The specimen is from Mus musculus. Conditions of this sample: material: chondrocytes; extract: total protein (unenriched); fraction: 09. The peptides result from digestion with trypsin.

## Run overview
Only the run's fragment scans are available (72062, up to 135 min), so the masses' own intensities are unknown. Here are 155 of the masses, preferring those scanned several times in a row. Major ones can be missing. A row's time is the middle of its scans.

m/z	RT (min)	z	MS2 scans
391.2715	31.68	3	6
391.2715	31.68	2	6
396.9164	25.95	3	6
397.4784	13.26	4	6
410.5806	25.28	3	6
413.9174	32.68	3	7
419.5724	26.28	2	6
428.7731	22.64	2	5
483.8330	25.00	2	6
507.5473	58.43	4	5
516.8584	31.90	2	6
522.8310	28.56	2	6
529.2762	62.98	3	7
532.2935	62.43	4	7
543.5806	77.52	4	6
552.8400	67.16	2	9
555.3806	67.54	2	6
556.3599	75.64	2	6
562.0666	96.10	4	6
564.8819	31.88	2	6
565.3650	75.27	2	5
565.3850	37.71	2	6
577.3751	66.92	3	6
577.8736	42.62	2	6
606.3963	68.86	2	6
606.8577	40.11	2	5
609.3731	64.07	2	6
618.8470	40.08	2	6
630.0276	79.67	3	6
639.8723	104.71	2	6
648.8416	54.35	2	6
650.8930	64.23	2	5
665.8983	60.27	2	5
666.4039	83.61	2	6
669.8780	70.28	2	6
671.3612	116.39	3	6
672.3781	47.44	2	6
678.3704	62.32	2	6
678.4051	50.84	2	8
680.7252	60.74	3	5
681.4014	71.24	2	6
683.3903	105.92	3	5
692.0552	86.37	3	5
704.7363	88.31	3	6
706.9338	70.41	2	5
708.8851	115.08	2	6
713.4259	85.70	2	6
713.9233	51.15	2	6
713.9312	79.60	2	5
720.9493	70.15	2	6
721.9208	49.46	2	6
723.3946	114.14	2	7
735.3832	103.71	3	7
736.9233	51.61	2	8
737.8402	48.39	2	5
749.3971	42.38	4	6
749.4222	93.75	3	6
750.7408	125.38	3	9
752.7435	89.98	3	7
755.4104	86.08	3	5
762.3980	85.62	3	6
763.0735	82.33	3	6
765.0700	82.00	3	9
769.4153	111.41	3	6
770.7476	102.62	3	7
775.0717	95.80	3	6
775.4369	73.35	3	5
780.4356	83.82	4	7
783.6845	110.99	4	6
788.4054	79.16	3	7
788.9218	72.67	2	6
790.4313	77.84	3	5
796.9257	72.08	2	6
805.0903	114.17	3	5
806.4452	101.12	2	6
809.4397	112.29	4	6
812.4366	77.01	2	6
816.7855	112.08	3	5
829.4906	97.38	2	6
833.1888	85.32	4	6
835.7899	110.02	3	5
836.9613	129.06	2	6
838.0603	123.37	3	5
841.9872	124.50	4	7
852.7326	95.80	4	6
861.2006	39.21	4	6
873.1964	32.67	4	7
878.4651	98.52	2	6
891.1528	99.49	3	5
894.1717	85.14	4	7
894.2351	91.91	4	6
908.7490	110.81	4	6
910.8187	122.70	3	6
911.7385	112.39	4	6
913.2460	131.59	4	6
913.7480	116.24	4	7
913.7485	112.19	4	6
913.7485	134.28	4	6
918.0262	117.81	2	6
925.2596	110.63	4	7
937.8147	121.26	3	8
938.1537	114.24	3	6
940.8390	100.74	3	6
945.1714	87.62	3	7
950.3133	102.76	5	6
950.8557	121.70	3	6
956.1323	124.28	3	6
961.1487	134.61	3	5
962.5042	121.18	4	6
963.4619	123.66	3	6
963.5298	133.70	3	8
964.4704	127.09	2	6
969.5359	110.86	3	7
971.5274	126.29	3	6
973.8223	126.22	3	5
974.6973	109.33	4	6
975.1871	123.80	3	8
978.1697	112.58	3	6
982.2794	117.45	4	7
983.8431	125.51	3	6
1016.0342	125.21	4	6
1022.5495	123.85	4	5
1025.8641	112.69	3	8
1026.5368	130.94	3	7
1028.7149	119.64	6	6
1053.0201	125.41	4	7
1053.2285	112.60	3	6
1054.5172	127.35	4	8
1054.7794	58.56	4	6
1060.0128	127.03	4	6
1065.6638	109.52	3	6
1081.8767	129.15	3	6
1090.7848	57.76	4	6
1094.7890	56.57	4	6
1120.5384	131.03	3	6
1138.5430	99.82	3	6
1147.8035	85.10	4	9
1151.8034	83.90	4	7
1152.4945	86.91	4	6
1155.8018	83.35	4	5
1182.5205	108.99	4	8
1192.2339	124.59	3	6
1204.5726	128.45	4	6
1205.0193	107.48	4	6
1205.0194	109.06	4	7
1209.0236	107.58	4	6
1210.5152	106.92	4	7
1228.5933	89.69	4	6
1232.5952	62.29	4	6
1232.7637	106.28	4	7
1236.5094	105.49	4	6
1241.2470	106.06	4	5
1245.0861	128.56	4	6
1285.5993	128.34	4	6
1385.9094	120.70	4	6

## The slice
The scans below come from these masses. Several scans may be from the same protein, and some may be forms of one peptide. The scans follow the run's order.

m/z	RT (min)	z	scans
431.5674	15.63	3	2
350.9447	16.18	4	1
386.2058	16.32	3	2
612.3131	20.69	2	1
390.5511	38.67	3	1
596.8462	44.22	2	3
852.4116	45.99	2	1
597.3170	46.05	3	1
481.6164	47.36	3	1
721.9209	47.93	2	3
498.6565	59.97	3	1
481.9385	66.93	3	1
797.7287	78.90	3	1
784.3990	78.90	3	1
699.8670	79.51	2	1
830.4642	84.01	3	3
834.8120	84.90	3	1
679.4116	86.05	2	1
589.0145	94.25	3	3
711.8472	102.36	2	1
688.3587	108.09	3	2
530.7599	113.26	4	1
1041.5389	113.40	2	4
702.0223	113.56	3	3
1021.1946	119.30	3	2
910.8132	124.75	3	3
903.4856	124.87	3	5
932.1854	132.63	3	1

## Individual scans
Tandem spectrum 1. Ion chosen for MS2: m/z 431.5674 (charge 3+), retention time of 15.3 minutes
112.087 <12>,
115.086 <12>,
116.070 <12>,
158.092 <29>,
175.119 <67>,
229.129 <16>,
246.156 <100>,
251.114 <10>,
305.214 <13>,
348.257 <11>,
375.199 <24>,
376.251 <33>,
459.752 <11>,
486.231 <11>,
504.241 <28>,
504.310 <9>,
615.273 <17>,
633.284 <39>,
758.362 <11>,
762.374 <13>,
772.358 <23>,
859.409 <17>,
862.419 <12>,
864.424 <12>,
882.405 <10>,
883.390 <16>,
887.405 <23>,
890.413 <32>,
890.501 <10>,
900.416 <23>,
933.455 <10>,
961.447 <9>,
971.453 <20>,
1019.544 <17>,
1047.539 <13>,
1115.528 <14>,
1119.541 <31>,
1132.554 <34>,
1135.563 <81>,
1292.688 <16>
Peptide candidates:
1. [TMTpro]-AQREEEAR [confident, 99%]
From: Hsc70-interacting protein (St13, Q99L47)
Ions assigned: 112.087 [imm. R-NH3], 158.092 [y1-NH3], 175.119 [y1], 229.129 [y2-NH3], 246.156 [y2], 305.214 [cleaved tag], 348.257 [a1], 375.199 [y3], 376.251 [b1], 459.752 [b5²⁺], 486.231 [y4-H2O], 504.241 [y4], 504.310 [b2], 615.273 [y5-H2O], 633.284 [y5], 772.358 [y6-NH3], 900.416 [y7-NH3], 1019.544 [a6], 1047.539 [b6], 1292.688 [precursor]

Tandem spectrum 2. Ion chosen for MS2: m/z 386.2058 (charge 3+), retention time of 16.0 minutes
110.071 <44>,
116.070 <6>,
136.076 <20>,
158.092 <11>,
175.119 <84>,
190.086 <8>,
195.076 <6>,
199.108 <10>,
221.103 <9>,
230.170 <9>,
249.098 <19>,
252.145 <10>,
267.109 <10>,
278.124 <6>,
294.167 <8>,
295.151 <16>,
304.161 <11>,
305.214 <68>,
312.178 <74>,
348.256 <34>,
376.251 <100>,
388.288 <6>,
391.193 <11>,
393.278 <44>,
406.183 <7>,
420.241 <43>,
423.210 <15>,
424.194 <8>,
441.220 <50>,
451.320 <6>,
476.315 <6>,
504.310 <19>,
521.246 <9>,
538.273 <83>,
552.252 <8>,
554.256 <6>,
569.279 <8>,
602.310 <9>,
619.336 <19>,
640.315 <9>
Peptide candidates:
1. [TMTpro]-AQDPEHR [confident, 99%]
From: Ceramide transfer protein (Cert1, Q9EQG9)
Ions assigned: 110.071 [imm. H], 158.092 [y1-NH3], 175.119 [y1], 249.098 [int. EH-H2O], 267.109 [int. EH], 294.167 [y2-H2O], 295.151 [y2-NH3], 305.214 [cleaved tag], 312.178 [y2], 348.256 [a1], 376.251 [b1], 423.210 [y3-H2O], 424.194 [y3-NH3], 441.220 [y3], 476.315 [a2], 504.310 [b2], 521.246 [y4-NH3], 538.273 [y4], 602.310 [b3-NH3], 619.336 [b3]

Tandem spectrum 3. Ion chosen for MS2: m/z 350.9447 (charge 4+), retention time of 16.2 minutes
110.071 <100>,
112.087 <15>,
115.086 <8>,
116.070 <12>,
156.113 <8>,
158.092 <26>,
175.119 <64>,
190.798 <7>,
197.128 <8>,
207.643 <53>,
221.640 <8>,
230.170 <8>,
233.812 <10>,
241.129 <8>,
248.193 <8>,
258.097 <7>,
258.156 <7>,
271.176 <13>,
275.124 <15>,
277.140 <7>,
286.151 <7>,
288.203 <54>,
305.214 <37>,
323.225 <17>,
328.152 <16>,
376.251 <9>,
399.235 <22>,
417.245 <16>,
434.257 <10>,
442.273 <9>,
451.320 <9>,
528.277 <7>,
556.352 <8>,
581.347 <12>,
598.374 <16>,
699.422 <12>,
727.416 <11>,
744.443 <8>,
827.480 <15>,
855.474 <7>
Peptide candidates:
1. [TMTpro]-HREQEELR [confident, 99%]
From: Paraspeckle component 1 (Pspc1, Q8R326)
Ions assigned: 110.071 [imm. H], 112.087 [imm. R-NH3], 158.092 [y1-NH3], 175.119 [y1], 221.640 [b1²⁺], 258.156 [int. RE-CO], 271.176 [y2-NH3], 286.151 [int. RE], 288.203 [y2], 305.214 [cleaved tag], 399.235 [y3-H2O], 417.245 [y3], 442.273 [b1], 528.277 [y4-H2O], 581.347 [b2-NH3], 598.374 [b2], 699.422 [a3], 727.416 [b3], 827.480 [a4], 855.474 [b4]

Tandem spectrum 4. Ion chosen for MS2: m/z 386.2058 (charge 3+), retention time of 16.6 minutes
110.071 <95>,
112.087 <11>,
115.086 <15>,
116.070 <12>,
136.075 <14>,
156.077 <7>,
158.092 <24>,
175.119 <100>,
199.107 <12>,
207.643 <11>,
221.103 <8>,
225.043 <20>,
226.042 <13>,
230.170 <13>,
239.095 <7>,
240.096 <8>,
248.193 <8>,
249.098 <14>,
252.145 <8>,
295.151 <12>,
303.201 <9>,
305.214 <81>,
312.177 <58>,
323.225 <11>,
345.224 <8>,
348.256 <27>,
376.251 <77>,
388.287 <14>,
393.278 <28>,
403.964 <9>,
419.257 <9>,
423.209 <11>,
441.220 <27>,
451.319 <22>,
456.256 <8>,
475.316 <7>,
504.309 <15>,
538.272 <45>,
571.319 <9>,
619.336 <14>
The same precursor as scan 2. The peaks in common include that scan's b1, b2, b3, y1, y2, y3 and y4.
Peptide candidates:
1. [TMTpro]-AQDPEHR [confident, 99%]
From: Ceramide transfer protein (Cert1, Q9EQG9)
Ions assigned: 110.071 [imm. H], 112.087 [imm. R-NH3], 158.092 [y1-NH3], 175.119 [y1], 295.151 [y2-NH3], 305.214 [cleaved tag], 312.177 [y2], 348.256 [a1], 376.251 [b1], 423.209 [y3-H2O], 441.220 [y3], 504.309 [b2], 538.272 [y4], 619.336 [b3]

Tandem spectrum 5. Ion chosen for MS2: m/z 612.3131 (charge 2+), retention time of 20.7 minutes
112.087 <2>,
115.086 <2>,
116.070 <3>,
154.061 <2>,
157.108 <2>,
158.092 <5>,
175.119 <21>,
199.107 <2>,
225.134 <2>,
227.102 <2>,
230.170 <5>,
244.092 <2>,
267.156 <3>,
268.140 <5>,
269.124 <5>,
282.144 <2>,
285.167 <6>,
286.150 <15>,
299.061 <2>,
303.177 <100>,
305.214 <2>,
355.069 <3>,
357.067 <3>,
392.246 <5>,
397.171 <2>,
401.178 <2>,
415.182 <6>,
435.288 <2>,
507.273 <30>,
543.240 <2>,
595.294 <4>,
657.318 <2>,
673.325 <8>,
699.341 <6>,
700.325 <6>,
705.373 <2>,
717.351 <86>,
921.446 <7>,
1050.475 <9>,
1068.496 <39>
Peptide candidates:
1. [TMTpro]-SDPTTDQR [confident, 99%]
From: Serum response factor (Srf, Q9JM73)
Ions assigned: 112.087 [imm. R-NH3], 157.108 [y1-H2O], 158.092 [y1-NH3], 175.119 [y1], 199.107 [int. PT], 244.092 [int. DQ], 285.167 [y2-H2O], 286.150 [y2-NH3], 303.177 [y2], 305.214 [cleaved tag], 392.246 [b1], 401.178 [y3-NH3], 415.182 [int. DPTT], 507.273 [b2], 543.240 [int. PTTDQ], 699.341 [y6-H2O], 700.325 [y6-NH3], 705.373 [b4], 717.351 [y6], 921.446 [b6]

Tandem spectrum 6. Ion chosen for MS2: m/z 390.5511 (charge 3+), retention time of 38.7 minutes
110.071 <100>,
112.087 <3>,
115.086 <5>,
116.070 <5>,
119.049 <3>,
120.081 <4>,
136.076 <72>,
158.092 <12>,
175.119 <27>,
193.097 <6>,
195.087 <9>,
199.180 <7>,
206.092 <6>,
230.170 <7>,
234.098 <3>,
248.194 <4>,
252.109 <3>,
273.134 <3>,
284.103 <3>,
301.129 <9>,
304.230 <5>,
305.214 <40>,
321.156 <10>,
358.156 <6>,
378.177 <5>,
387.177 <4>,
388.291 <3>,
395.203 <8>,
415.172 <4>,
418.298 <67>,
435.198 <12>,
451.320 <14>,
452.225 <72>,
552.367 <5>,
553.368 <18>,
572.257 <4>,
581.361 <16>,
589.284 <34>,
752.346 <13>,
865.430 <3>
Peptide candidates:
1. [TMTpro]-LYHGGYR [confident, 99%]
From: Isoform 2 of DNA repair protein SWI5 homolog (Swi5, Q8K3D3-2) (or a close relative)
Ions assigned: 110.071 [imm. H], 112.087 [imm. R-NH3], 136.076 [imm. Y], 158.092 [y1-NH3], 175.119 [y1], 195.087 [int. HG], 252.109 [int. HGG], 273.134 [int. YH-CO], 301.129 [int. YH], 305.214 [cleaved tag], 321.156 [y2-NH3], 378.177 [y3-NH3], 395.203 [y3], 415.172 [int. YHGG], 418.298 [b1], 435.198 [y4-NH3], 452.225 [y4], 553.368 [a2], 572.257 [y5-NH3], 581.361 [b2], 589.284 [y5], 752.346 [y6]

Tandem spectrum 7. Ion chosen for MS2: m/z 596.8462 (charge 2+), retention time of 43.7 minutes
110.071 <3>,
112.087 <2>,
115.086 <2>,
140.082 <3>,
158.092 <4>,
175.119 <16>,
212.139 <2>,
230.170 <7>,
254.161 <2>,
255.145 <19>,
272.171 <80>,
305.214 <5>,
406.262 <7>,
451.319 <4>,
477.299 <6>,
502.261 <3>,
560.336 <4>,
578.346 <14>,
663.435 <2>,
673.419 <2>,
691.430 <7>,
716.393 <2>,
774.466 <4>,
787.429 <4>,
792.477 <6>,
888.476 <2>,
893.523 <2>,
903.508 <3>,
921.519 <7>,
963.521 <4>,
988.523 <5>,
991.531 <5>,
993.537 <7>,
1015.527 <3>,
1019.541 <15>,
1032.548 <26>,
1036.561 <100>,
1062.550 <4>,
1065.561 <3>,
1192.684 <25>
Peptide candidates:
1. [TMTpro]-TATITEPR [confident, 99%]
From: 116 kDa U5 small nuclear ribonucleoprotein component (Eftud2, O08810)
Ions assigned: 112.087 [imm. R-NH3], 158.092 [y1-NH3], 175.119 [y1], 254.161 [y2-H2O], 255.145 [y2-NH3], 272.171 [y2], 305.214 [cleaved tag], 406.262 [b1], 477.299 [b2], 502.261 [y4], 560.336 [b3-H2O], 578.346 [b3], 663.435 [a4], 673.419 [b4-H2O], 691.430 [b4], 716.393 [y6], 774.466 [b5-H2O], 787.429 [y7], 792.477 [b5], 893.523 [a6], 903.508 [b6-H2O], 921.519 [b6], 1192.684 [precursor]

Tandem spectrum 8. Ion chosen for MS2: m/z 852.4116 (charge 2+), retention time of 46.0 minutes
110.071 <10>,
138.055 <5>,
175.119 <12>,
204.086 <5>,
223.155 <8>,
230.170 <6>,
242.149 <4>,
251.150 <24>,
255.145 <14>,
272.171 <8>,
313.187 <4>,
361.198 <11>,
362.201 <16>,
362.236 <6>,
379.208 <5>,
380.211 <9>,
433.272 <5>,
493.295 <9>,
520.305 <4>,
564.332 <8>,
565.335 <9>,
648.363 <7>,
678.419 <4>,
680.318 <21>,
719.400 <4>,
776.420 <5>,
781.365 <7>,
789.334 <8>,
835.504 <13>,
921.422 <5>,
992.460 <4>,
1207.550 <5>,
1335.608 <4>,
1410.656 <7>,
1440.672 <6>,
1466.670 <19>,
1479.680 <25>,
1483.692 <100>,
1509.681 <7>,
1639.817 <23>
Peptide candidates:
1. [TMTpro]-GASQAGM[Oxidation]TGYGMPR [confident, 99%]
From: Transgelin-2 (Tagln2, Q9WVA4) (or a close relative)
Ions assigned: 175.119 [y1], 255.145 [y2-NH3], 272.171 [y2], 362.236 [b1], 433.272 [b2], 520.305 [b3], 648.363 [b4], 680.318 [y6], 719.400 [b5], 776.420 [b6], 781.365 [y7], 921.422 [y9-CH4SO], 992.460 [y10-CH4SO], 1207.550 [y12-CH4SO]

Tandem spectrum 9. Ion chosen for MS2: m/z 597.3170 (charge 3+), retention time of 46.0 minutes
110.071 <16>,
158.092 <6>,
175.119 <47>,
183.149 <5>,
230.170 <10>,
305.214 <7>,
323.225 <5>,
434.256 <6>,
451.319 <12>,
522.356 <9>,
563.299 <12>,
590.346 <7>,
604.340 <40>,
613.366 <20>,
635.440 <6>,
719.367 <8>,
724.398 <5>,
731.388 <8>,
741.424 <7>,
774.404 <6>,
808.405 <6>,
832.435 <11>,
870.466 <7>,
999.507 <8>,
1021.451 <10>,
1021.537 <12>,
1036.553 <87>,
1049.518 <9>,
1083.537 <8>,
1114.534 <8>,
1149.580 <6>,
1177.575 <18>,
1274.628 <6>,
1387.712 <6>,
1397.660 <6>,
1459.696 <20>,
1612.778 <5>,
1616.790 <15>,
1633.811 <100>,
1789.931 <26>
Peptide candidates:
1. [TMTpro]-AGSRDEEQPLLDR [confident, 99%]
From: SUN domain-containing protein 1 (Sun1, Q9D666)
Ions assigned: 158.092 [y1-NH3], 175.119 [y1], 305.214 [cleaved tag], 613.366 [y5], 724.398 [y6-NH3], 741.424 [y6], 774.404 [b5-NH3], 870.466 [y7], 999.507 [y8], 1049.518 [b7], 1114.534 [y9], 1149.580 [a8], 1177.575 [b8], 1274.628 [b9], 1387.712 [b10], 1397.660 [y12-NH3], 1789.931 [precursor]

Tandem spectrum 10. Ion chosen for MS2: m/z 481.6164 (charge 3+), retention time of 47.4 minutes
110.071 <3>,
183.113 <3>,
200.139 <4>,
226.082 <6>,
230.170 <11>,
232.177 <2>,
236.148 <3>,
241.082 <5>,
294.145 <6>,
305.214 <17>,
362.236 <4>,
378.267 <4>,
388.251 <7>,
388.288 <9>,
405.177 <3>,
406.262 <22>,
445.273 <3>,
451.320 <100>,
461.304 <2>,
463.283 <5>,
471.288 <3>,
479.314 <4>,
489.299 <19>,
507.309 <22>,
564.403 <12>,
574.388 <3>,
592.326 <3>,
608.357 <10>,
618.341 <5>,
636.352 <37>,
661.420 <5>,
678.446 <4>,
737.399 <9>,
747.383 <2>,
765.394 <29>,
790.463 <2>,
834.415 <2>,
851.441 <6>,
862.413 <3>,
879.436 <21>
Peptide candidates:
1. [TMTpro]-TTEENIK[TMTpro] [confident, 99%]
From: Hsc70-interacting protein (St13, Q99L47)
Ions assigned: 305.214 [cleaved tag], 378.267 [a1], 406.262 [b1], 451.320 [y1], 479.314 [a2], 489.299 [b2-H2O], 507.309 [b2], 564.403 [y2], 608.357 [a3], 618.341 [b3-H2O], 636.352 [b3], 661.420 [y3-NH3], 678.446 [y3], 737.399 [a4], 747.383 [b4-H2O], 765.394 [b4], 790.463 [y4-NH3], 851.441 [a5], 862.413 [b5-NH3], 879.436 [b5]

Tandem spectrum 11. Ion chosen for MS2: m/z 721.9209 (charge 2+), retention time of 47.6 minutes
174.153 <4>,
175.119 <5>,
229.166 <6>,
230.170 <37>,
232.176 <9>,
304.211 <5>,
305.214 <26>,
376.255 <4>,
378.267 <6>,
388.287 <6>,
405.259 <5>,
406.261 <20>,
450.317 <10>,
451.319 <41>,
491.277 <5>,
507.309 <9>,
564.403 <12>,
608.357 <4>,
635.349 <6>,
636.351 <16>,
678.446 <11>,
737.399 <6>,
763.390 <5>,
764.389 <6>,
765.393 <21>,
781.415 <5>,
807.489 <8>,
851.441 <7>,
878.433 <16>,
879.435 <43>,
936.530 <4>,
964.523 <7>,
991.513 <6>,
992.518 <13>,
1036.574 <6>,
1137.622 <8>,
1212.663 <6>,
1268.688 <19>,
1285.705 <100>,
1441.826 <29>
The same neutral mass as scan 10, at another charge and at about the same time. Recurring here: that scan's b1, b2, b3, b4, b5, y1, y2 and y3.
Peptide candidates:
1. [TMTpro]-TTEENIK[TMTpro] [confident, 99%]
From: Hsc70-interacting protein (St13, Q99L47)
Ions assigned: 305.214 [cleaved tag], 378.267 [a1], 406.261 [b1], 451.319 [y1], 507.309 [b2], 564.403 [y2], 608.357 [a3], 636.351 [b3], 678.446 [y3], 737.399 [a4], 765.393 [b4], 807.489 [y4], 851.441 [a5], 879.435 [b5], 936.530 [y5], 964.523 [a6], 992.518 [b6]

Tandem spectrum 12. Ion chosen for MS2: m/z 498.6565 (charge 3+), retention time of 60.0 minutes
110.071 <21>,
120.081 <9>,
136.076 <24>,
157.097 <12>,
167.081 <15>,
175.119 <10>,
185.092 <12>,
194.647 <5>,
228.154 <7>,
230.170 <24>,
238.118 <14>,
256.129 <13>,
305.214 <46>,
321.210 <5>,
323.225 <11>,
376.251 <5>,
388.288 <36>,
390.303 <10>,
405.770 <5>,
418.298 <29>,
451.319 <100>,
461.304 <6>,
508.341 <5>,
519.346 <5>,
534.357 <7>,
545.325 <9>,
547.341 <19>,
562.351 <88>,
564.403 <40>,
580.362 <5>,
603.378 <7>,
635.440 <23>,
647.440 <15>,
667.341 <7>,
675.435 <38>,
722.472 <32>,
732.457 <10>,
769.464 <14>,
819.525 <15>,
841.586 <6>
Peptide candidates:
1. K[TMTpro]ELPSALK[TMTpro] [possible, 50%]
2. [TMTpro]-KELPSALK[TMTpro] [possible, 45%]
The fragments leave the site open.
From: Annexin A2 (Anxa2, P07356)
Ions assigned, assuming the first: 157.097 [int. PS-CO], 167.081 [int. PS-H2O], 185.092 [int. PS], 238.118 [int. PSA-H2O], 256.129 [int. PSA], 305.214 [cleaved tag], 451.319 [y1], 534.357 [a2], 545.325 [b2-NH3], 562.351 [b2], 564.403 [y2], 635.440 [y3], 647.440 [a3], 675.435 [b3], 722.472 [y4], 819.525 [y5]

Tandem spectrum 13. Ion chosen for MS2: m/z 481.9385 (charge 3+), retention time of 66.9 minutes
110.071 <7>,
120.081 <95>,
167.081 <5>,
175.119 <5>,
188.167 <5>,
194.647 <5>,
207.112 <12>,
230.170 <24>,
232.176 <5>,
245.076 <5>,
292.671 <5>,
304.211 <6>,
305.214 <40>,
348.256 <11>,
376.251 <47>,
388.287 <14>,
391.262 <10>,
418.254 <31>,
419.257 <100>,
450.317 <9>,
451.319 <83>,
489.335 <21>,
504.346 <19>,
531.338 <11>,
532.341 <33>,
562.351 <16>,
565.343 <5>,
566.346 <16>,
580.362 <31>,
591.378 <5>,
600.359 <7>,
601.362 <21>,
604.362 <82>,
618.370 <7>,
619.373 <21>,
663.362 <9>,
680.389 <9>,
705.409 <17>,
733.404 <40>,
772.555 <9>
Peptide candidates:
1. [TMTpro]-ALDEMEK[TMTpro] [confident, 99%]
From: Paraspeckle component 1 (Pspc1, Q8R326)
Ions assigned: 305.214 [cleaved tag], 348.256 [a1], 376.251 [b1], 451.319 [y1], 489.335 [b2], 562.351 [y2-H2O], 580.362 [y2], 604.362 [b3], 705.409 [a4], 733.404 [b4]

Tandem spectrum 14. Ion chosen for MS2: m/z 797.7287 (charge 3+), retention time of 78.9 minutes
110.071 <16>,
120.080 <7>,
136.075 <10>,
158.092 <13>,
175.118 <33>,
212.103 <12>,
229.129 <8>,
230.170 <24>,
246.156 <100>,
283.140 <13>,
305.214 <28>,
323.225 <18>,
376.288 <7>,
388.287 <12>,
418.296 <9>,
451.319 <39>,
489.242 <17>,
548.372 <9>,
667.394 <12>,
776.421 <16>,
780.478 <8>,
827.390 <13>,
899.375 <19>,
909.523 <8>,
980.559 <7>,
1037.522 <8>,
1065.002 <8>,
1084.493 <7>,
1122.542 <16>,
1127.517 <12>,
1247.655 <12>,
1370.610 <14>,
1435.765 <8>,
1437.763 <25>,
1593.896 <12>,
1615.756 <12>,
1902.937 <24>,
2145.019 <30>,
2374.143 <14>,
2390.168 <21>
Peptide candidates:
1. [TMTpro]-RAEDGSVIDYELIDQDAR, carrying a sodium ion in place of a proton (+21.982 Da) at an undetermined site [possible, 40%]
From: Annexin A2 (Anxa2, P07356), if the peptide is right
Ions assigned: 136.075 [imm. Y], 158.092 [y1-NH3], 175.118 [y1], 229.129 [y2-NH3], 246.156 [y2], 305.214 [cleaved tag], 489.242 [y4], 776.421 [b4], 1065.002 [b16-NH3²⁺], 1247.655 [b9], 1615.756 [y14], 1902.937 [b14]

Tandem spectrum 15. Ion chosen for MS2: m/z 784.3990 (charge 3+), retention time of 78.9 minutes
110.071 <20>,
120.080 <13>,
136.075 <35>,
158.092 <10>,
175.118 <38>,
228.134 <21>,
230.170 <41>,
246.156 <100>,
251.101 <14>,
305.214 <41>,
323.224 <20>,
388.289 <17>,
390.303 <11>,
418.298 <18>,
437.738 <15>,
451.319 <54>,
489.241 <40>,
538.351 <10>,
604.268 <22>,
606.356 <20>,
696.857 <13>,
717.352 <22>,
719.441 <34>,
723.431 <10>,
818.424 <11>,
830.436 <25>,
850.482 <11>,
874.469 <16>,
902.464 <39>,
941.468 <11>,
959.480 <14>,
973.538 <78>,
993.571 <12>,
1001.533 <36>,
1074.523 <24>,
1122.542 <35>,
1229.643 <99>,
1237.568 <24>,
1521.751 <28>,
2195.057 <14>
Peptide candidates:
1. [TMTpro]-RAEDGS[Dehydrated]VIDYELIDQDAR [possible, 40%]
2. [TMTpro]-RAED[Dehydrated]GSVIDYELIDQDAR [unlikely, 35%]
3. [TMTpro]-RAE[Dehydrated]DGSVIDYELIDQDAR [unlikely, 15%]
The fragments leave the site open.
From: Annexin A2 (Anxa2, P07356)
Ions assigned, assuming the first: 136.075 [imm. Y], 158.092 [y1-NH3], 175.118 [y1], 246.156 [y2], 305.214 [cleaved tag], 489.241 [y4], 604.268 [y5], 696.857 [b10²⁺], 717.352 [y6], 830.436 [y7], 874.469 [b13²⁺], 902.464 [b6], 941.468 [y8-H2O], 959.480 [y8], 973.538 [a7], 1001.533 [b7], 1122.542 [y9], 1229.643 [b9], 1237.568 [y10], 1521.751 [b11]

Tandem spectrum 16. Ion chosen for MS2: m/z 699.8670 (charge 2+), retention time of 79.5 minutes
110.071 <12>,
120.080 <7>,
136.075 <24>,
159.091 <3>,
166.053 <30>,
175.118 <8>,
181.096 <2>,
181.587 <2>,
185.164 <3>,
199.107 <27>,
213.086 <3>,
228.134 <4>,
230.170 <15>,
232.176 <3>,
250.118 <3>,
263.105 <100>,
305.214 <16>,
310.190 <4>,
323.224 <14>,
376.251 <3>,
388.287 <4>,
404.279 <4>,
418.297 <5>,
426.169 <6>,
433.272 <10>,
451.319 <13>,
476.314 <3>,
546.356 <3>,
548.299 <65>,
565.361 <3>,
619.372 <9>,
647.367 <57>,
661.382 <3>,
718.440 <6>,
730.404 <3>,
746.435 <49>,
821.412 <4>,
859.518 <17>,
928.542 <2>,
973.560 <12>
Peptide candidates:
1. [TMTpro]-QDVVLNYPM[Oxidation] [confident, 99%]
From: 116 kDa U5 small nuclear ribonucleoprotein component (Eftud2, O08810)
Ions assigned: 136.075 [imm. Y], 166.053 [y1], 199.107 [y2-CH4SO], 228.134 [int. LN], 263.105 [y2], 305.214 [cleaved tag], 426.169 [y3], 433.272 [b1], 548.299 [b2], 619.372 [a3], 647.367 [b3], 718.440 [a4], 746.435 [b4], 859.518 [b5], 973.560 [b6]

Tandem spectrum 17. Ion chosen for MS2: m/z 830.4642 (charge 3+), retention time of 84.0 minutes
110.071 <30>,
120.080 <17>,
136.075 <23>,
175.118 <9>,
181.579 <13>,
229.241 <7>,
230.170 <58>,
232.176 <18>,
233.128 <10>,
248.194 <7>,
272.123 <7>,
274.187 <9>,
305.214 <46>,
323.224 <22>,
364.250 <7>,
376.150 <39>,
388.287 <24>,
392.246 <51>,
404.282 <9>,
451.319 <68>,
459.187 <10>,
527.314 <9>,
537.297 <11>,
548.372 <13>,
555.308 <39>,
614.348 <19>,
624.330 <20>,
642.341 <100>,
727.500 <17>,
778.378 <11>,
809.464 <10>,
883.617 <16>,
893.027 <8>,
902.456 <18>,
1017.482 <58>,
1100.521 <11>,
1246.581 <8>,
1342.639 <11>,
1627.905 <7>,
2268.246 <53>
Peptide candidates:
1. [TMTpro]-SYSPYDM[Oxidation]LESIK[TMTpro]K[TMTpro] [confident, 99%]
From: Annexin A2 (Anxa2, P07356)
Ions assigned: 136.075 [imm. Y], 305.214 [cleaved tag], 364.250 [a1], 376.150 [int. PYD], 392.246 [b1], 451.319 [y1], 527.314 [a2], 537.297 [b2-H2O], 555.308 [b2], 614.348 [a3], 624.330 [b3-H2O], 642.341 [b3], 883.617 [y2], 902.456 [b5], 1017.482 [b6], 1100.521 [b7-CH4SO], 1342.639 [b9-CH4SO]

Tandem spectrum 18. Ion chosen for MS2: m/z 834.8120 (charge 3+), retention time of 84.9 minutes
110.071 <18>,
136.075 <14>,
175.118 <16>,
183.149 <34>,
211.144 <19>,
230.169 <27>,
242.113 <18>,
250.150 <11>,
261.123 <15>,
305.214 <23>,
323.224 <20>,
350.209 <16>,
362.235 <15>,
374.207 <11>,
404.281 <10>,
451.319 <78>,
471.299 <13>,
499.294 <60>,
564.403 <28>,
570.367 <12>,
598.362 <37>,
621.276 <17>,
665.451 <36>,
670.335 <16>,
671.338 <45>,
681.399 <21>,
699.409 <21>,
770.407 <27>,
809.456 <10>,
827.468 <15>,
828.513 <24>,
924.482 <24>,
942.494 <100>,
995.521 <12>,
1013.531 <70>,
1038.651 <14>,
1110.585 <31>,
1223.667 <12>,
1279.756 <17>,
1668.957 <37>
Peptide candidates:
1. [TMTpro]-GHVTQDAPIPGSPLYTIK[TMTpro] [confident, 99%]
From: 116 kDa U5 small nuclear ribonucleoprotein component (Eftud2, O08810)
Ions assigned: 110.071 [imm. H], 136.075 [imm. Y], 183.149 [int. PI-CO], 211.144 [int. PI], 242.113 [int. PGS], 250.150 [b2²⁺], 305.214 [cleaved tag], 350.209 [b4²⁺], 362.235 [b1], 374.207 [int. PLY], 451.319 [y1], 471.299 [y5²⁺], 499.294 [b2], 564.403 [y2], 570.367 [a3], 598.362 [b3], 665.451 [y3], 681.399 [b4-H2O], 699.409 [b4], 809.456 [b5-H2O], 827.468 [b5], 828.513 [y4], 924.482 [b6-H2O], 942.494 [b6], 995.521 [b7-H2O], 1013.531 [b7], 1038.651 [y6], 1110.585 [b8], 1223.667 [b9], 1279.756 [y9]

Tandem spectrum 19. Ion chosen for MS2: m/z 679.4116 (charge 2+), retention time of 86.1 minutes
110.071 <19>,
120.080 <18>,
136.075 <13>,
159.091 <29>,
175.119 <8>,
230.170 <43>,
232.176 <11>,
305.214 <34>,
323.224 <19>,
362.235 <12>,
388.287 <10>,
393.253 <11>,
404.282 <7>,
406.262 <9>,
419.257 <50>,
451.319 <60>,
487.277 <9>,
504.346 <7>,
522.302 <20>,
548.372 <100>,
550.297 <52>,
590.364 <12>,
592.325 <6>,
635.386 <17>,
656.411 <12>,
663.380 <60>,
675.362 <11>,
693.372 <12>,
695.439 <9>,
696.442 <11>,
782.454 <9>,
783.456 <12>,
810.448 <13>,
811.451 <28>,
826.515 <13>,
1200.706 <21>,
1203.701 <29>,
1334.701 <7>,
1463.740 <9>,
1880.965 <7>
Peptide candidates:
1. [TMTpro]-GGMLFPK[TMTpro] [confident, 99%]
From: Beta-glucuronidase (Gusb, P12265)
Ions assigned: 120.080 [imm. F], 305.214 [cleaved tag], 362.235 [b1], 419.257 [b2], 451.319 [y1], 522.302 [a3], 548.372 [y2], 550.297 [b3], 635.386 [a4], 663.380 [b4], 695.439 [y3], 782.454 [a5], 810.448 [b5]

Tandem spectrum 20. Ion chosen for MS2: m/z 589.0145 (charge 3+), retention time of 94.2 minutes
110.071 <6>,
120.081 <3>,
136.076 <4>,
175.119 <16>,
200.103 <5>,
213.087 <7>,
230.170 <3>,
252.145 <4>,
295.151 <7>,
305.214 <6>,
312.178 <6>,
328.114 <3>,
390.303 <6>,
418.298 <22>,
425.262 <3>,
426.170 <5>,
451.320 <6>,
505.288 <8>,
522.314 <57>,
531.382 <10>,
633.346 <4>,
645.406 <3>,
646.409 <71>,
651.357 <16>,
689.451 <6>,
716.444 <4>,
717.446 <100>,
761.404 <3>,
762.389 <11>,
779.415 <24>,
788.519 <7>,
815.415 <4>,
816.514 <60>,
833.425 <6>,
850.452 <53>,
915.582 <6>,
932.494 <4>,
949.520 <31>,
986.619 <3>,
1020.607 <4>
Peptide candidates:
1. [TMTpro]-ILDAVVAQEPLHR [confident, 99%]
From: 116 kDa U5 small nuclear ribonucleoprotein component (Eftud2, O08810)
Ions assigned: 110.071 [imm. H], 175.119 [y1], 200.103 [int. AQ], 295.151 [y2-NH3], 305.214 [cleaved tag], 312.178 [y2], 390.303 [a1], 418.298 [b1], 425.262 [y3], 505.288 [y4-NH3], 522.314 [y4], 531.382 [b2], 633.346 [y5-H2O], 646.409 [b3], 651.357 [y5], 689.451 [a4], 717.446 [b4], 761.404 [y6-H2O], 762.389 [y6-NH3], 779.415 [y6], 788.519 [a5], 816.514 [b5], 833.425 [y7-NH3], 850.452 [y7], 915.582 [b6], 932.494 [y8-NH3], 949.520 [y8], 986.619 [b7]

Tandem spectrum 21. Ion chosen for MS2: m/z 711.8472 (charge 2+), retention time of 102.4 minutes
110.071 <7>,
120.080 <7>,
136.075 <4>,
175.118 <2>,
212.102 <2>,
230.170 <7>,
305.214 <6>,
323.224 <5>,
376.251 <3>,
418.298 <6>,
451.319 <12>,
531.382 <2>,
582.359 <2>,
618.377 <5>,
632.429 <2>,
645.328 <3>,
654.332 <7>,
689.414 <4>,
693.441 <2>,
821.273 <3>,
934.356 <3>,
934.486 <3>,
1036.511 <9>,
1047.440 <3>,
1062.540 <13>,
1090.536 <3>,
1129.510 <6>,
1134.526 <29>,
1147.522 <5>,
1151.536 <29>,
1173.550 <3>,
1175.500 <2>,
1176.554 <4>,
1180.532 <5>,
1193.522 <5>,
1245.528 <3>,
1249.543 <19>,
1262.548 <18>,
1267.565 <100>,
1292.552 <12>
Peptide candidates:
1. [TMTpro]-ALLYLC[Carbamidomethyl]GGDD + a sodium ion in place of a proton (+21.982 Da) (site open) [possible, 40%]
From: Annexin A2 (Anxa2, P07356), if the peptide is right
Ions assigned: 136.075 [imm. Y], 305.214 [cleaved tag], 376.251 [b1], 821.273 [y7], 934.356 [y8], 1047.440 [y9]

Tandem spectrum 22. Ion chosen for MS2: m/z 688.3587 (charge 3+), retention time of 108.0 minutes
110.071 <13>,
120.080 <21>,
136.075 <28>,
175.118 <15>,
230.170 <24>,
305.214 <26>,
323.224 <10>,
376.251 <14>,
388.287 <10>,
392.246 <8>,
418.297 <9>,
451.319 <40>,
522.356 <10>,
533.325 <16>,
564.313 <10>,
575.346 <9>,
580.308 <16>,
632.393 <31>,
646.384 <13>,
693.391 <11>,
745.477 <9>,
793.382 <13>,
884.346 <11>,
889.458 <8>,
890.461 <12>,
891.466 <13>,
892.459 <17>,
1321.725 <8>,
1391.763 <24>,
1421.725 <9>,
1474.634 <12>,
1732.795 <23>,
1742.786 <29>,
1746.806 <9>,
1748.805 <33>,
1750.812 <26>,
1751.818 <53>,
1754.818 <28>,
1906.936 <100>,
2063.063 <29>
Peptide candidates:
1. [TMTpro]-SYSPYDMLESIK[TMTpro] with a sodium ion in place of a proton (+21.982 Da) (unlocalised) [possible, 40%]
From: Annexin A2 (Anxa2, P07356), if the peptide is right
Ions assigned: 136.075 [imm. Y], 305.214 [cleaved tag], 392.246 [b1], 451.319 [y1], 1421.725 [y9], 2063.063 [precursor]

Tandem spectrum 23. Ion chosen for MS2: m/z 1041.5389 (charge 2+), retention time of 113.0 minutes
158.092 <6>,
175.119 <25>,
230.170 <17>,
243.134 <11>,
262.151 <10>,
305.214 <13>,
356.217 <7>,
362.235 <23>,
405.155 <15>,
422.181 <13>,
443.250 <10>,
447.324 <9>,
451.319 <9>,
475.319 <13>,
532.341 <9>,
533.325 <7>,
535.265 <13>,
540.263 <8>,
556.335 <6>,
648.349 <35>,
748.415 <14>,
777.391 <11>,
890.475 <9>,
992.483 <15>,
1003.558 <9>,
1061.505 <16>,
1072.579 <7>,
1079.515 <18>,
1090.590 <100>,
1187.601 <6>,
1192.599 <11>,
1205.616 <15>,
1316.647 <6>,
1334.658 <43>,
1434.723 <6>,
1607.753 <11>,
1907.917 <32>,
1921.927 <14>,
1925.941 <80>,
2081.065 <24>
Peptide candidates:
1. [TMTpro]-GLGTDEDSLIEIIC[Carbamidomethyl]SR [confident, 99%]
From: Annexin A2 (Anxa2, P07356)
Ions assigned: 158.092 [y1-NH3], 175.119 [y1], 243.134 [int. IE], 262.151 [y2], 305.214 [cleaved tag], 356.217 [int. LIE], 362.235 [b1], 405.155 [y3-NH3], 422.181 [y3], 443.250 [int. SLIE], 447.324 [a2], 475.319 [b2], 532.341 [b3], 535.265 [y4], 648.349 [y5], 748.415 [b5], 777.391 [y6], 890.475 [y7], 992.483 [b7], 1003.558 [y8], 1061.505 [b8-H2O], 1072.579 [y9-H2O], 1079.515 [b8], 1090.590 [y9], 1187.601 [y10-H2O], 1192.599 [b9], 1205.616 [y10], 1316.647 [y11-H2O], 1334.658 [y11], 1434.723 [b11], 1607.753 [y14]

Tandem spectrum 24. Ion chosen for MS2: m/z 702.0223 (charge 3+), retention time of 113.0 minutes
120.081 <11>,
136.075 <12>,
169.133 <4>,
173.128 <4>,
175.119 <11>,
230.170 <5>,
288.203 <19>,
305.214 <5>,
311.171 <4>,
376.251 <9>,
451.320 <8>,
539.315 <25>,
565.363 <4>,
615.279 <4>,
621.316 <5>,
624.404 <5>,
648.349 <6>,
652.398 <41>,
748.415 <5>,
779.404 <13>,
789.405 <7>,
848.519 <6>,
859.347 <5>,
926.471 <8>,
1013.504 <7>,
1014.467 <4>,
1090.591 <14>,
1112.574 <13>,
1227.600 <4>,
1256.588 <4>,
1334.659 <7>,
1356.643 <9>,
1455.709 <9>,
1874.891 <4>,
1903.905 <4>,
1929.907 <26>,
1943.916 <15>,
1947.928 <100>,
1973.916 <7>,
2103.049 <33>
Peptide candidates:
1. [TMTpro]-GLGTDEDSLIEIIC[Carbamidomethyl]SR + a sodium ion in place of a proton (+21.982 Da) (site open) [possible, 40%]
From: Annexin A2 (Anxa2, P07356), if the peptide is right
Ions assigned: 175.119 [y1], 305.214 [cleaved tag], 648.349 [y5], 748.415 [b5], 1014.467 [b7], 1090.591 [y9], 1356.643 [y11]

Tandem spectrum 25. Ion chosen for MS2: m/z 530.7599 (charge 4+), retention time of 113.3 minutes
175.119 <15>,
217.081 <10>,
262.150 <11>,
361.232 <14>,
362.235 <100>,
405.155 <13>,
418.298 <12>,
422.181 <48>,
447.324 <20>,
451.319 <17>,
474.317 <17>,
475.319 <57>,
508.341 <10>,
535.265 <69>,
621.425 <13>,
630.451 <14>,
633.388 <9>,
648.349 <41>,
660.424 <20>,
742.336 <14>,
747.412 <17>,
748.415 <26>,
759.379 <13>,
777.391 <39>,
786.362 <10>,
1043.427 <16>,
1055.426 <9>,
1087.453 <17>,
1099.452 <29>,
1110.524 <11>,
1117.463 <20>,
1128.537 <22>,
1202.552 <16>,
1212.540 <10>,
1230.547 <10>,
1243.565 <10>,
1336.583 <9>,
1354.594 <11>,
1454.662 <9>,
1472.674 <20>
Compared with scan 23, this peptide measures about 37.95 Da heavier. Shared peaks include scan 23's b2, b5, y1, y2, y3, y4, y5 and y6. Moved by the same mass: that scan's b8 to 1117.463, b9 to 1230.547, b11 to 1472.674, y10 to 1243.565.
Peptide candidates:
1. [TMTpro]-GLGTDEDSLIEIIC[Carbamidomethyl]SR and a calcium ion in place of two protons (+37.947 Da), position not fixed by the fragments [probable, 90%]
From: Annexin A2 (Anxa2, P07356)
Ions assigned: 175.119 [y1], 217.081 [int. TD], 262.150 [y2], 362.235 [b1], 405.155 [y3-NH3], 422.181 [y3], 447.324 [a2], 475.319 [b2], 535.265 [y4], 633.388 [b4], 648.349 [y5], 748.415 [b5], 759.379 [y6-H2O], 777.391 [y6], 1099.452 [b8-H2O], 1117.463 [b8], 1202.552 [a9], 1212.540 [b9-H2O], 1230.547 [b9], 1243.565 [y10], 1354.594 [y11-H2O], 1454.662 [b11-H2O], 1472.674 [b11]

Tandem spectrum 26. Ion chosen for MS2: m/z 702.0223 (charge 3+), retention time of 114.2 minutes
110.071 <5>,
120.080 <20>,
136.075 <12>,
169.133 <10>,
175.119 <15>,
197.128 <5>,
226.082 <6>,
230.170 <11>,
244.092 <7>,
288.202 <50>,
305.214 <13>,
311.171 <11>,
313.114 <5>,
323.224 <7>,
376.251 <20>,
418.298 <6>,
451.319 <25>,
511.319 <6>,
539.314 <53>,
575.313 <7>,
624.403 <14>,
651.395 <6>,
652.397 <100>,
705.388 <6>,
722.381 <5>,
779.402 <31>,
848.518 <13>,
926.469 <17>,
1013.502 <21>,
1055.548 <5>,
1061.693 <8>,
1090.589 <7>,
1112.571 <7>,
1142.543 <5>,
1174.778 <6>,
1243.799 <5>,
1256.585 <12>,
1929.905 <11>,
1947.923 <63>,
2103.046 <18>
Peptide candidates:
1. [TMTpro]-QMQSSFTASERELER picked at isotope +1 [unlikely, 30%]
2. [TMTpro]-GLGTDEDSLIEIIC[Carbamidomethyl]SR, carrying a sodium ion in place of a proton (+21.982 Da) at an undetermined site [unlikely, 20%]
More than one peptide fits the precursor and some of the fragments.
Ions assigned, assuming the first: 120.080 [imm. F], 175.119 [y1], 305.214 [cleaved tag], 779.402 [b4], 1013.502 [b6], 2103.046 [precursor]

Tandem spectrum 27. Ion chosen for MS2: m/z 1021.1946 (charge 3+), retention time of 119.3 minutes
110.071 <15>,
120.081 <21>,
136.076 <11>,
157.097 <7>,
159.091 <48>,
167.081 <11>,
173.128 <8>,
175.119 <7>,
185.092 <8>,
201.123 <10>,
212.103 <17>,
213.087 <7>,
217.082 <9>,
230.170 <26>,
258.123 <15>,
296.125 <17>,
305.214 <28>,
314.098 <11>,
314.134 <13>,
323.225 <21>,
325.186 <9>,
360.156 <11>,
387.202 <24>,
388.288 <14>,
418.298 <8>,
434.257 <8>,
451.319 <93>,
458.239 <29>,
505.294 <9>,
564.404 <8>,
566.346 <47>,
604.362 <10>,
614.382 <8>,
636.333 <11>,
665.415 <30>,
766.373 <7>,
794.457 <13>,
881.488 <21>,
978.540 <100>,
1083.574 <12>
Peptide candidates:
1. SIWAFGPDATGPNILVDDTLPSEVDK[TMTpro] [probable, 90%]
From: 116 kDa U5 small nuclear ribonucleoprotein component (Eftud2, O08810)
Ions assigned: 120.081 [imm. F], 157.097 [int. PS-CO], 159.091 [imm. W], 167.081 [int. PS-H2O], 173.128 [a2], 185.092 [int. PS], 201.123 [b2], 212.103 [int. PN], 213.087 [int. PD], 217.082 [int. DT], 258.123 [int. WA], 296.125 [int. PSE-H2O], 305.214 [cleaved tag], 314.134 [int. PSE], 325.186 [int. PNI], 387.202 [b3], 451.319 [y1], 458.239 [b4], 566.346 [y2], 665.415 [y3], 794.457 [y4], 881.488 [y5], 978.540 [y6]

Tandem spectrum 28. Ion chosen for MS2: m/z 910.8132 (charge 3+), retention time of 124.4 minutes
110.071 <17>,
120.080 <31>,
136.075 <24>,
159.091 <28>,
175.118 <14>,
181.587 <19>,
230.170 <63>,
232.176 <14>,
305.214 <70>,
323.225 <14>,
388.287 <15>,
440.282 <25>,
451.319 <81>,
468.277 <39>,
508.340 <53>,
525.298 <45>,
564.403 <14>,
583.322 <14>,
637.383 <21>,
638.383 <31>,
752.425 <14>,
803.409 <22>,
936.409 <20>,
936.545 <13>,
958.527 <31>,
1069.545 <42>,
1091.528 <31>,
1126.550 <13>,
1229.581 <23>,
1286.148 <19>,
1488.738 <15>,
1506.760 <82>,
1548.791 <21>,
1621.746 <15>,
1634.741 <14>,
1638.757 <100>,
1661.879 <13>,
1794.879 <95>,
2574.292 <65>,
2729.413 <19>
Peptide candidates:
1. [TMTpro]-YGINTTDIFQTVDLWEGK[TMTpro] with a sodium ion in place of a proton (+21.982 Da); the site is not settled [probable, 90%]
From: Transgelin-2 (Tagln2, Q9WVA4)
Ions assigned: 120.080 [imm. F], 136.075 [imm. Y], 159.091 [imm. W], 305.214 [cleaved tag], 440.282 [a1], 451.319 [y1], 468.277 [b1], 508.340 [y2], 525.298 [b2], 637.383 [y3], 638.383 [b3], 752.425 [b4], 936.545 [y5], 1069.545 [b7], 1548.791 [y10], 1661.879 [y11], 1794.879 [b13]

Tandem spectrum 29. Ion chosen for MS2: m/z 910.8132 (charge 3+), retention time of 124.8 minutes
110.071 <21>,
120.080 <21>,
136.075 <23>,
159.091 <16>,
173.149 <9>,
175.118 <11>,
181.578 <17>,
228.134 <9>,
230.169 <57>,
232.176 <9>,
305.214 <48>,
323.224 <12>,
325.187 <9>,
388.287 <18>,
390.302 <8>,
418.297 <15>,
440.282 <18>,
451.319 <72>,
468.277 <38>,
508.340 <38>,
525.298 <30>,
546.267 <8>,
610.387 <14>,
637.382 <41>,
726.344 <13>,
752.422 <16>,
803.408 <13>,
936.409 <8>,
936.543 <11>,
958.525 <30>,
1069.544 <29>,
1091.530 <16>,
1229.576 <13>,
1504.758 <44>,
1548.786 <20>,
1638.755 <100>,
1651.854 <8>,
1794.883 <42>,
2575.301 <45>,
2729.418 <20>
The same precursor as scan 28 and at about the same time. Recurring here: scan 28's b4, b7, b13, y1, y2, y3, y5 and y10.
Peptide candidates:
1. [TMTpro]-YGINTTDIFQTVDLWEGK[TMTpro] with a sodium ion in place of a proton (+21.982 Da); the site is not settled [probable, 90%]
From: Transgelin-2 (Tagln2, Q9WVA4)
Ions assigned: 120.080 [imm. F], 136.075 [imm. Y], 159.091 [imm. W], 228.134 [int. IN], 305.214 [cleaved tag], 440.282 [a1], 451.319 [y1], 468.277 [b1], 508.340 [y2], 525.298 [b2], 610.387 [a3], 637.382 [y3], 752.422 [b4], 936.543 [y5], 1069.544 [b7], 1548.786 [y10], 1794.883 [b13]

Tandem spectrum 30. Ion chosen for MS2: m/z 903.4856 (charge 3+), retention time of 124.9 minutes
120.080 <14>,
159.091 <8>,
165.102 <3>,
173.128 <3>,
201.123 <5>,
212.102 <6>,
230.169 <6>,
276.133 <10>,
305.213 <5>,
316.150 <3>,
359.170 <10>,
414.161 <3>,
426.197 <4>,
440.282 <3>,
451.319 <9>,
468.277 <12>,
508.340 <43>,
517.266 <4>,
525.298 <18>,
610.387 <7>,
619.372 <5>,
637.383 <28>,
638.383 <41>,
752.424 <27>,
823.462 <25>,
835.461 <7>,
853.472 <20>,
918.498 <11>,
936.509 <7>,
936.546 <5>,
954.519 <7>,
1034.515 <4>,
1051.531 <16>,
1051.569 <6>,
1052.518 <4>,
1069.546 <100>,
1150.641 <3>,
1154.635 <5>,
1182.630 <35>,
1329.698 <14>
Compared with scan 28, the neutral mass is about 21.98 Da lighter. Shared peaks include scan 28's b2, b3, b4, b7, y1, y2, y3 and y5.
Peptide candidates:
1. [TMTpro]-YGINTTDIFQTVDLWEGK[TMTpro] [confident, 99%]
From: Transgelin-2 (Tagln2, Q9WVA4)
Ions assigned: 120.080 [imm. F], 159.091 [imm. W], 173.128 [int. TV-CO], 201.123 [int. TV], 276.133 [int. FQ], 305.213 [cleaved tag], 316.150 [int. TVD], 440.282 [a1], 451.319 [y1], 468.277 [b1], 508.340 [y2], 525.298 [b2], 610.387 [a3], 619.372 [y3-H2O], 637.383 [y3], 638.383 [b3], 752.424 [b4], 823.462 [y4], 835.461 [b5-H2O], 853.472 [b5], 936.509 [b6-H2O], 936.546 [y5], 954.519 [b6], 1051.531 [b7-H2O], 1051.569 [y6], 1052.518 [b7-NH3], 1069.546 [b7], 1150.641 [y7], 1154.635 [a8], 1182.630 [b8], 1329.698 [b9]

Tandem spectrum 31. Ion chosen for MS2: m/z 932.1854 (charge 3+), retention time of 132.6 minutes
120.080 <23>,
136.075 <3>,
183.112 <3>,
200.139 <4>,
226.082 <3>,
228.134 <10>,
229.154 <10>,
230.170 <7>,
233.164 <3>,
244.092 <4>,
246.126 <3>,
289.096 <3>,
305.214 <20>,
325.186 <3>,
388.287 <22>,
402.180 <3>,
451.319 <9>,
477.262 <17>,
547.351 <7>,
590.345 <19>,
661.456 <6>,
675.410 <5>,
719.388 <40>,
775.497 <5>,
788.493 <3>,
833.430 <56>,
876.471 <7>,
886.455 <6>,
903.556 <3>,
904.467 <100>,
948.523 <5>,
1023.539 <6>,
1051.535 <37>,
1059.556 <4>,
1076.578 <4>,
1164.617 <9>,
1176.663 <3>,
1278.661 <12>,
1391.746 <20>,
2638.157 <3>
Peptide candidates:
1. [TMTpro]-GDLENAFLNLVQC[Carbamidomethyl]IQNK[TMTpro]PL [confident, 99%]
From: Annexin A2 (Anxa2, P07356)
Ions assigned: 120.080 [imm. F], 200.139 [int. LN-CO], 226.082 [int. EN-H2O], 228.134 [int. LN], 229.154 [y2], 244.092 [int. EN], 289.096 [int. QC[Carbamidomethyl]], 305.214 [cleaved tag], 402.180 [int. QC[Carbamidomethyl]I], 477.262 [b2], 547.351 [int. NK[TMTpro]], 590.345 [b3], 661.456 [y3], 675.410 [int. QNK[TMTpro]], 719.388 [b4], 775.497 [y4], 788.493 [int. IQNK[TMTpro]], 833.430 [b5], 876.471 [a6], 886.455 [b6-H2O], 903.556 [y5], 904.467 [b6], 1023.539 [a7], 1051.535 [b7], 1164.617 [b8], 1176.663 [y7], 1278.661 [b9], 1391.746 [b10]

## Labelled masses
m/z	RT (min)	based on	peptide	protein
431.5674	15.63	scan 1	[TMTpro]-AQREEEAR	St13
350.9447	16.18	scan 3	[TMTpro]-HREQEELR	Pspc1
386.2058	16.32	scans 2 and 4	[TMTpro]-AQDPEHR	Cert1
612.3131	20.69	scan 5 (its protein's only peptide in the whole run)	[TMTpro]-SDPTTDQR	Srf (rests on one peptide)
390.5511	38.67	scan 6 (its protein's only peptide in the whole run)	[TMTpro]-LYHGGYR	Swi5 (or a close relative) (rests on one peptide)
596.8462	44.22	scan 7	[TMTpro]-TATITEPR	Eftud2
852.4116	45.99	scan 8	[TMTpro]-GASQAGM[Oxidation]TGYGMPR	Tagln2 (or a close relative)
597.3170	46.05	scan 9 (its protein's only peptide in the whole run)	[TMTpro]-AGSRDEEQPLLDR	Sun1 (rests on one peptide)
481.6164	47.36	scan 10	[TMTpro]-TTEENIK[TMTpro]	St13
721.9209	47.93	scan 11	[TMTpro]-TTEENIK[TMTpro]	St13
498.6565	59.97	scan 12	K[TMTpro]ELPSALK[TMTpro] (site uncertain)	Anxa2
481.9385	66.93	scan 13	[TMTpro]-ALDEMEK[TMTpro]	Pspc1
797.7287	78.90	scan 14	[TMTpro]-RAEDGSVIDYELIDQDAR and a sodium ion in place of a proton (+21.982 Da), position not fixed by the fragments (only a guess)	Anxa2, if the peptide is right
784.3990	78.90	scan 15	[TMTpro]-RAEDGS[Dehydrated]VIDYELIDQDAR (site uncertain)	Anxa2
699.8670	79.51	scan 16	[TMTpro]-QDVVLNYPM[Oxidation]	Eftud2
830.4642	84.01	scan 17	[TMTpro]-SYSPYDM[Oxidation]LESIK[TMTpro]K[TMTpro]	Anxa2
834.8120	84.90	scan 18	[TMTpro]-GHVTQDAPIPGSPLYTIK[TMTpro]	Eftud2
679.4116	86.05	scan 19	[TMTpro]-GGMLFPK[TMTpro]	Gusb
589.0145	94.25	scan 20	[TMTpro]-ILDAVVAQEPLHR	Eftud2
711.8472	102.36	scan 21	[TMTpro]-ALLYLC[Carbamidomethyl]GGDD with a sodium ion in place of a proton (+21.982 Da); the site is not settled (only a guess)	Anxa2, if the peptide is right
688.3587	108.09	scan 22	[TMTpro]-SYSPYDMLESIK[TMTpro] plus a sodium ion in place of a proton (+21.982 Da), site not determined (only a guess)	Anxa2, if the peptide is right
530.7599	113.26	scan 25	[TMTpro]-GLGTDEDSLIEIIC[Carbamidomethyl]SR with a calcium ion in place of two protons (+37.947 Da); the site is not settled	Anxa2
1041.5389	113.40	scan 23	[TMTpro]-GLGTDEDSLIEIIC[Carbamidomethyl]SR	Anxa2
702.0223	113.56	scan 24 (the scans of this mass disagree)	[TMTpro]-GLGTDEDSLIEIIC[Carbamidomethyl]SR with a sodium ion in place of a proton (+21.982 Da) (unlocalised) (only a guess)	Anxa2, if the peptide is right
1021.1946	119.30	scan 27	SIWAFGPDATGPNILVDDTLPSEVDK[TMTpro]	Eftud2
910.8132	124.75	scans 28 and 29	[TMTpro]-YGINTTDIFQTVDLWEGK[TMTpro] + a sodium ion in place of a proton (+21.982 Da) (site open)	Tagln2
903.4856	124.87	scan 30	[TMTpro]-YGINTTDIFQTVDLWEGK[TMTpro]	Tagln2
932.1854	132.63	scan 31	[TMTpro]-GDLENAFLNLVQC[Carbamidomethyl]IQNK[TMTpro]PL	Anxa2

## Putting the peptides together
- Scans 1, 10 and 11: 2 peptides of Hsc70-interacting protein (St13, Q99L47). These scans cover residues 63-69 and 263-270 of its 371 residues.
- Scans 3 and 13: 2 peptides of Paraspeckle component 1 (Pspc1, Q8R326). These scans cover residues 280-286 and 365-372 of its 523 residues.
- Scans 7, 16, 18, 20 and 27: 5 peptides of 116 kDa U5 small nuclear ribonucleoprotein component (Eftud2, O08810). These scans cover residues 561-568, 730-755, 790-802, 854-871 and 963-971 of its 971 residues.
- Scans 8, 28, 29 and 30: 2 peptides of Transgelin-2 (Tagln2, Q9WVA4). These scans cover residues 103-120 and 183-196 of its 199 residues. 1 of the peptides could also come from a close relative.
- Scans 12, 15, 17, 23, 25 and 31: 5 peptides of Annexin A2 (Anxa2, P07356). These scans cover residues 81-88, 120-135, 179-196, 234-246 and 250-268 of its 339 residues. Scans 14, 21, 22 and 24 may belong here too.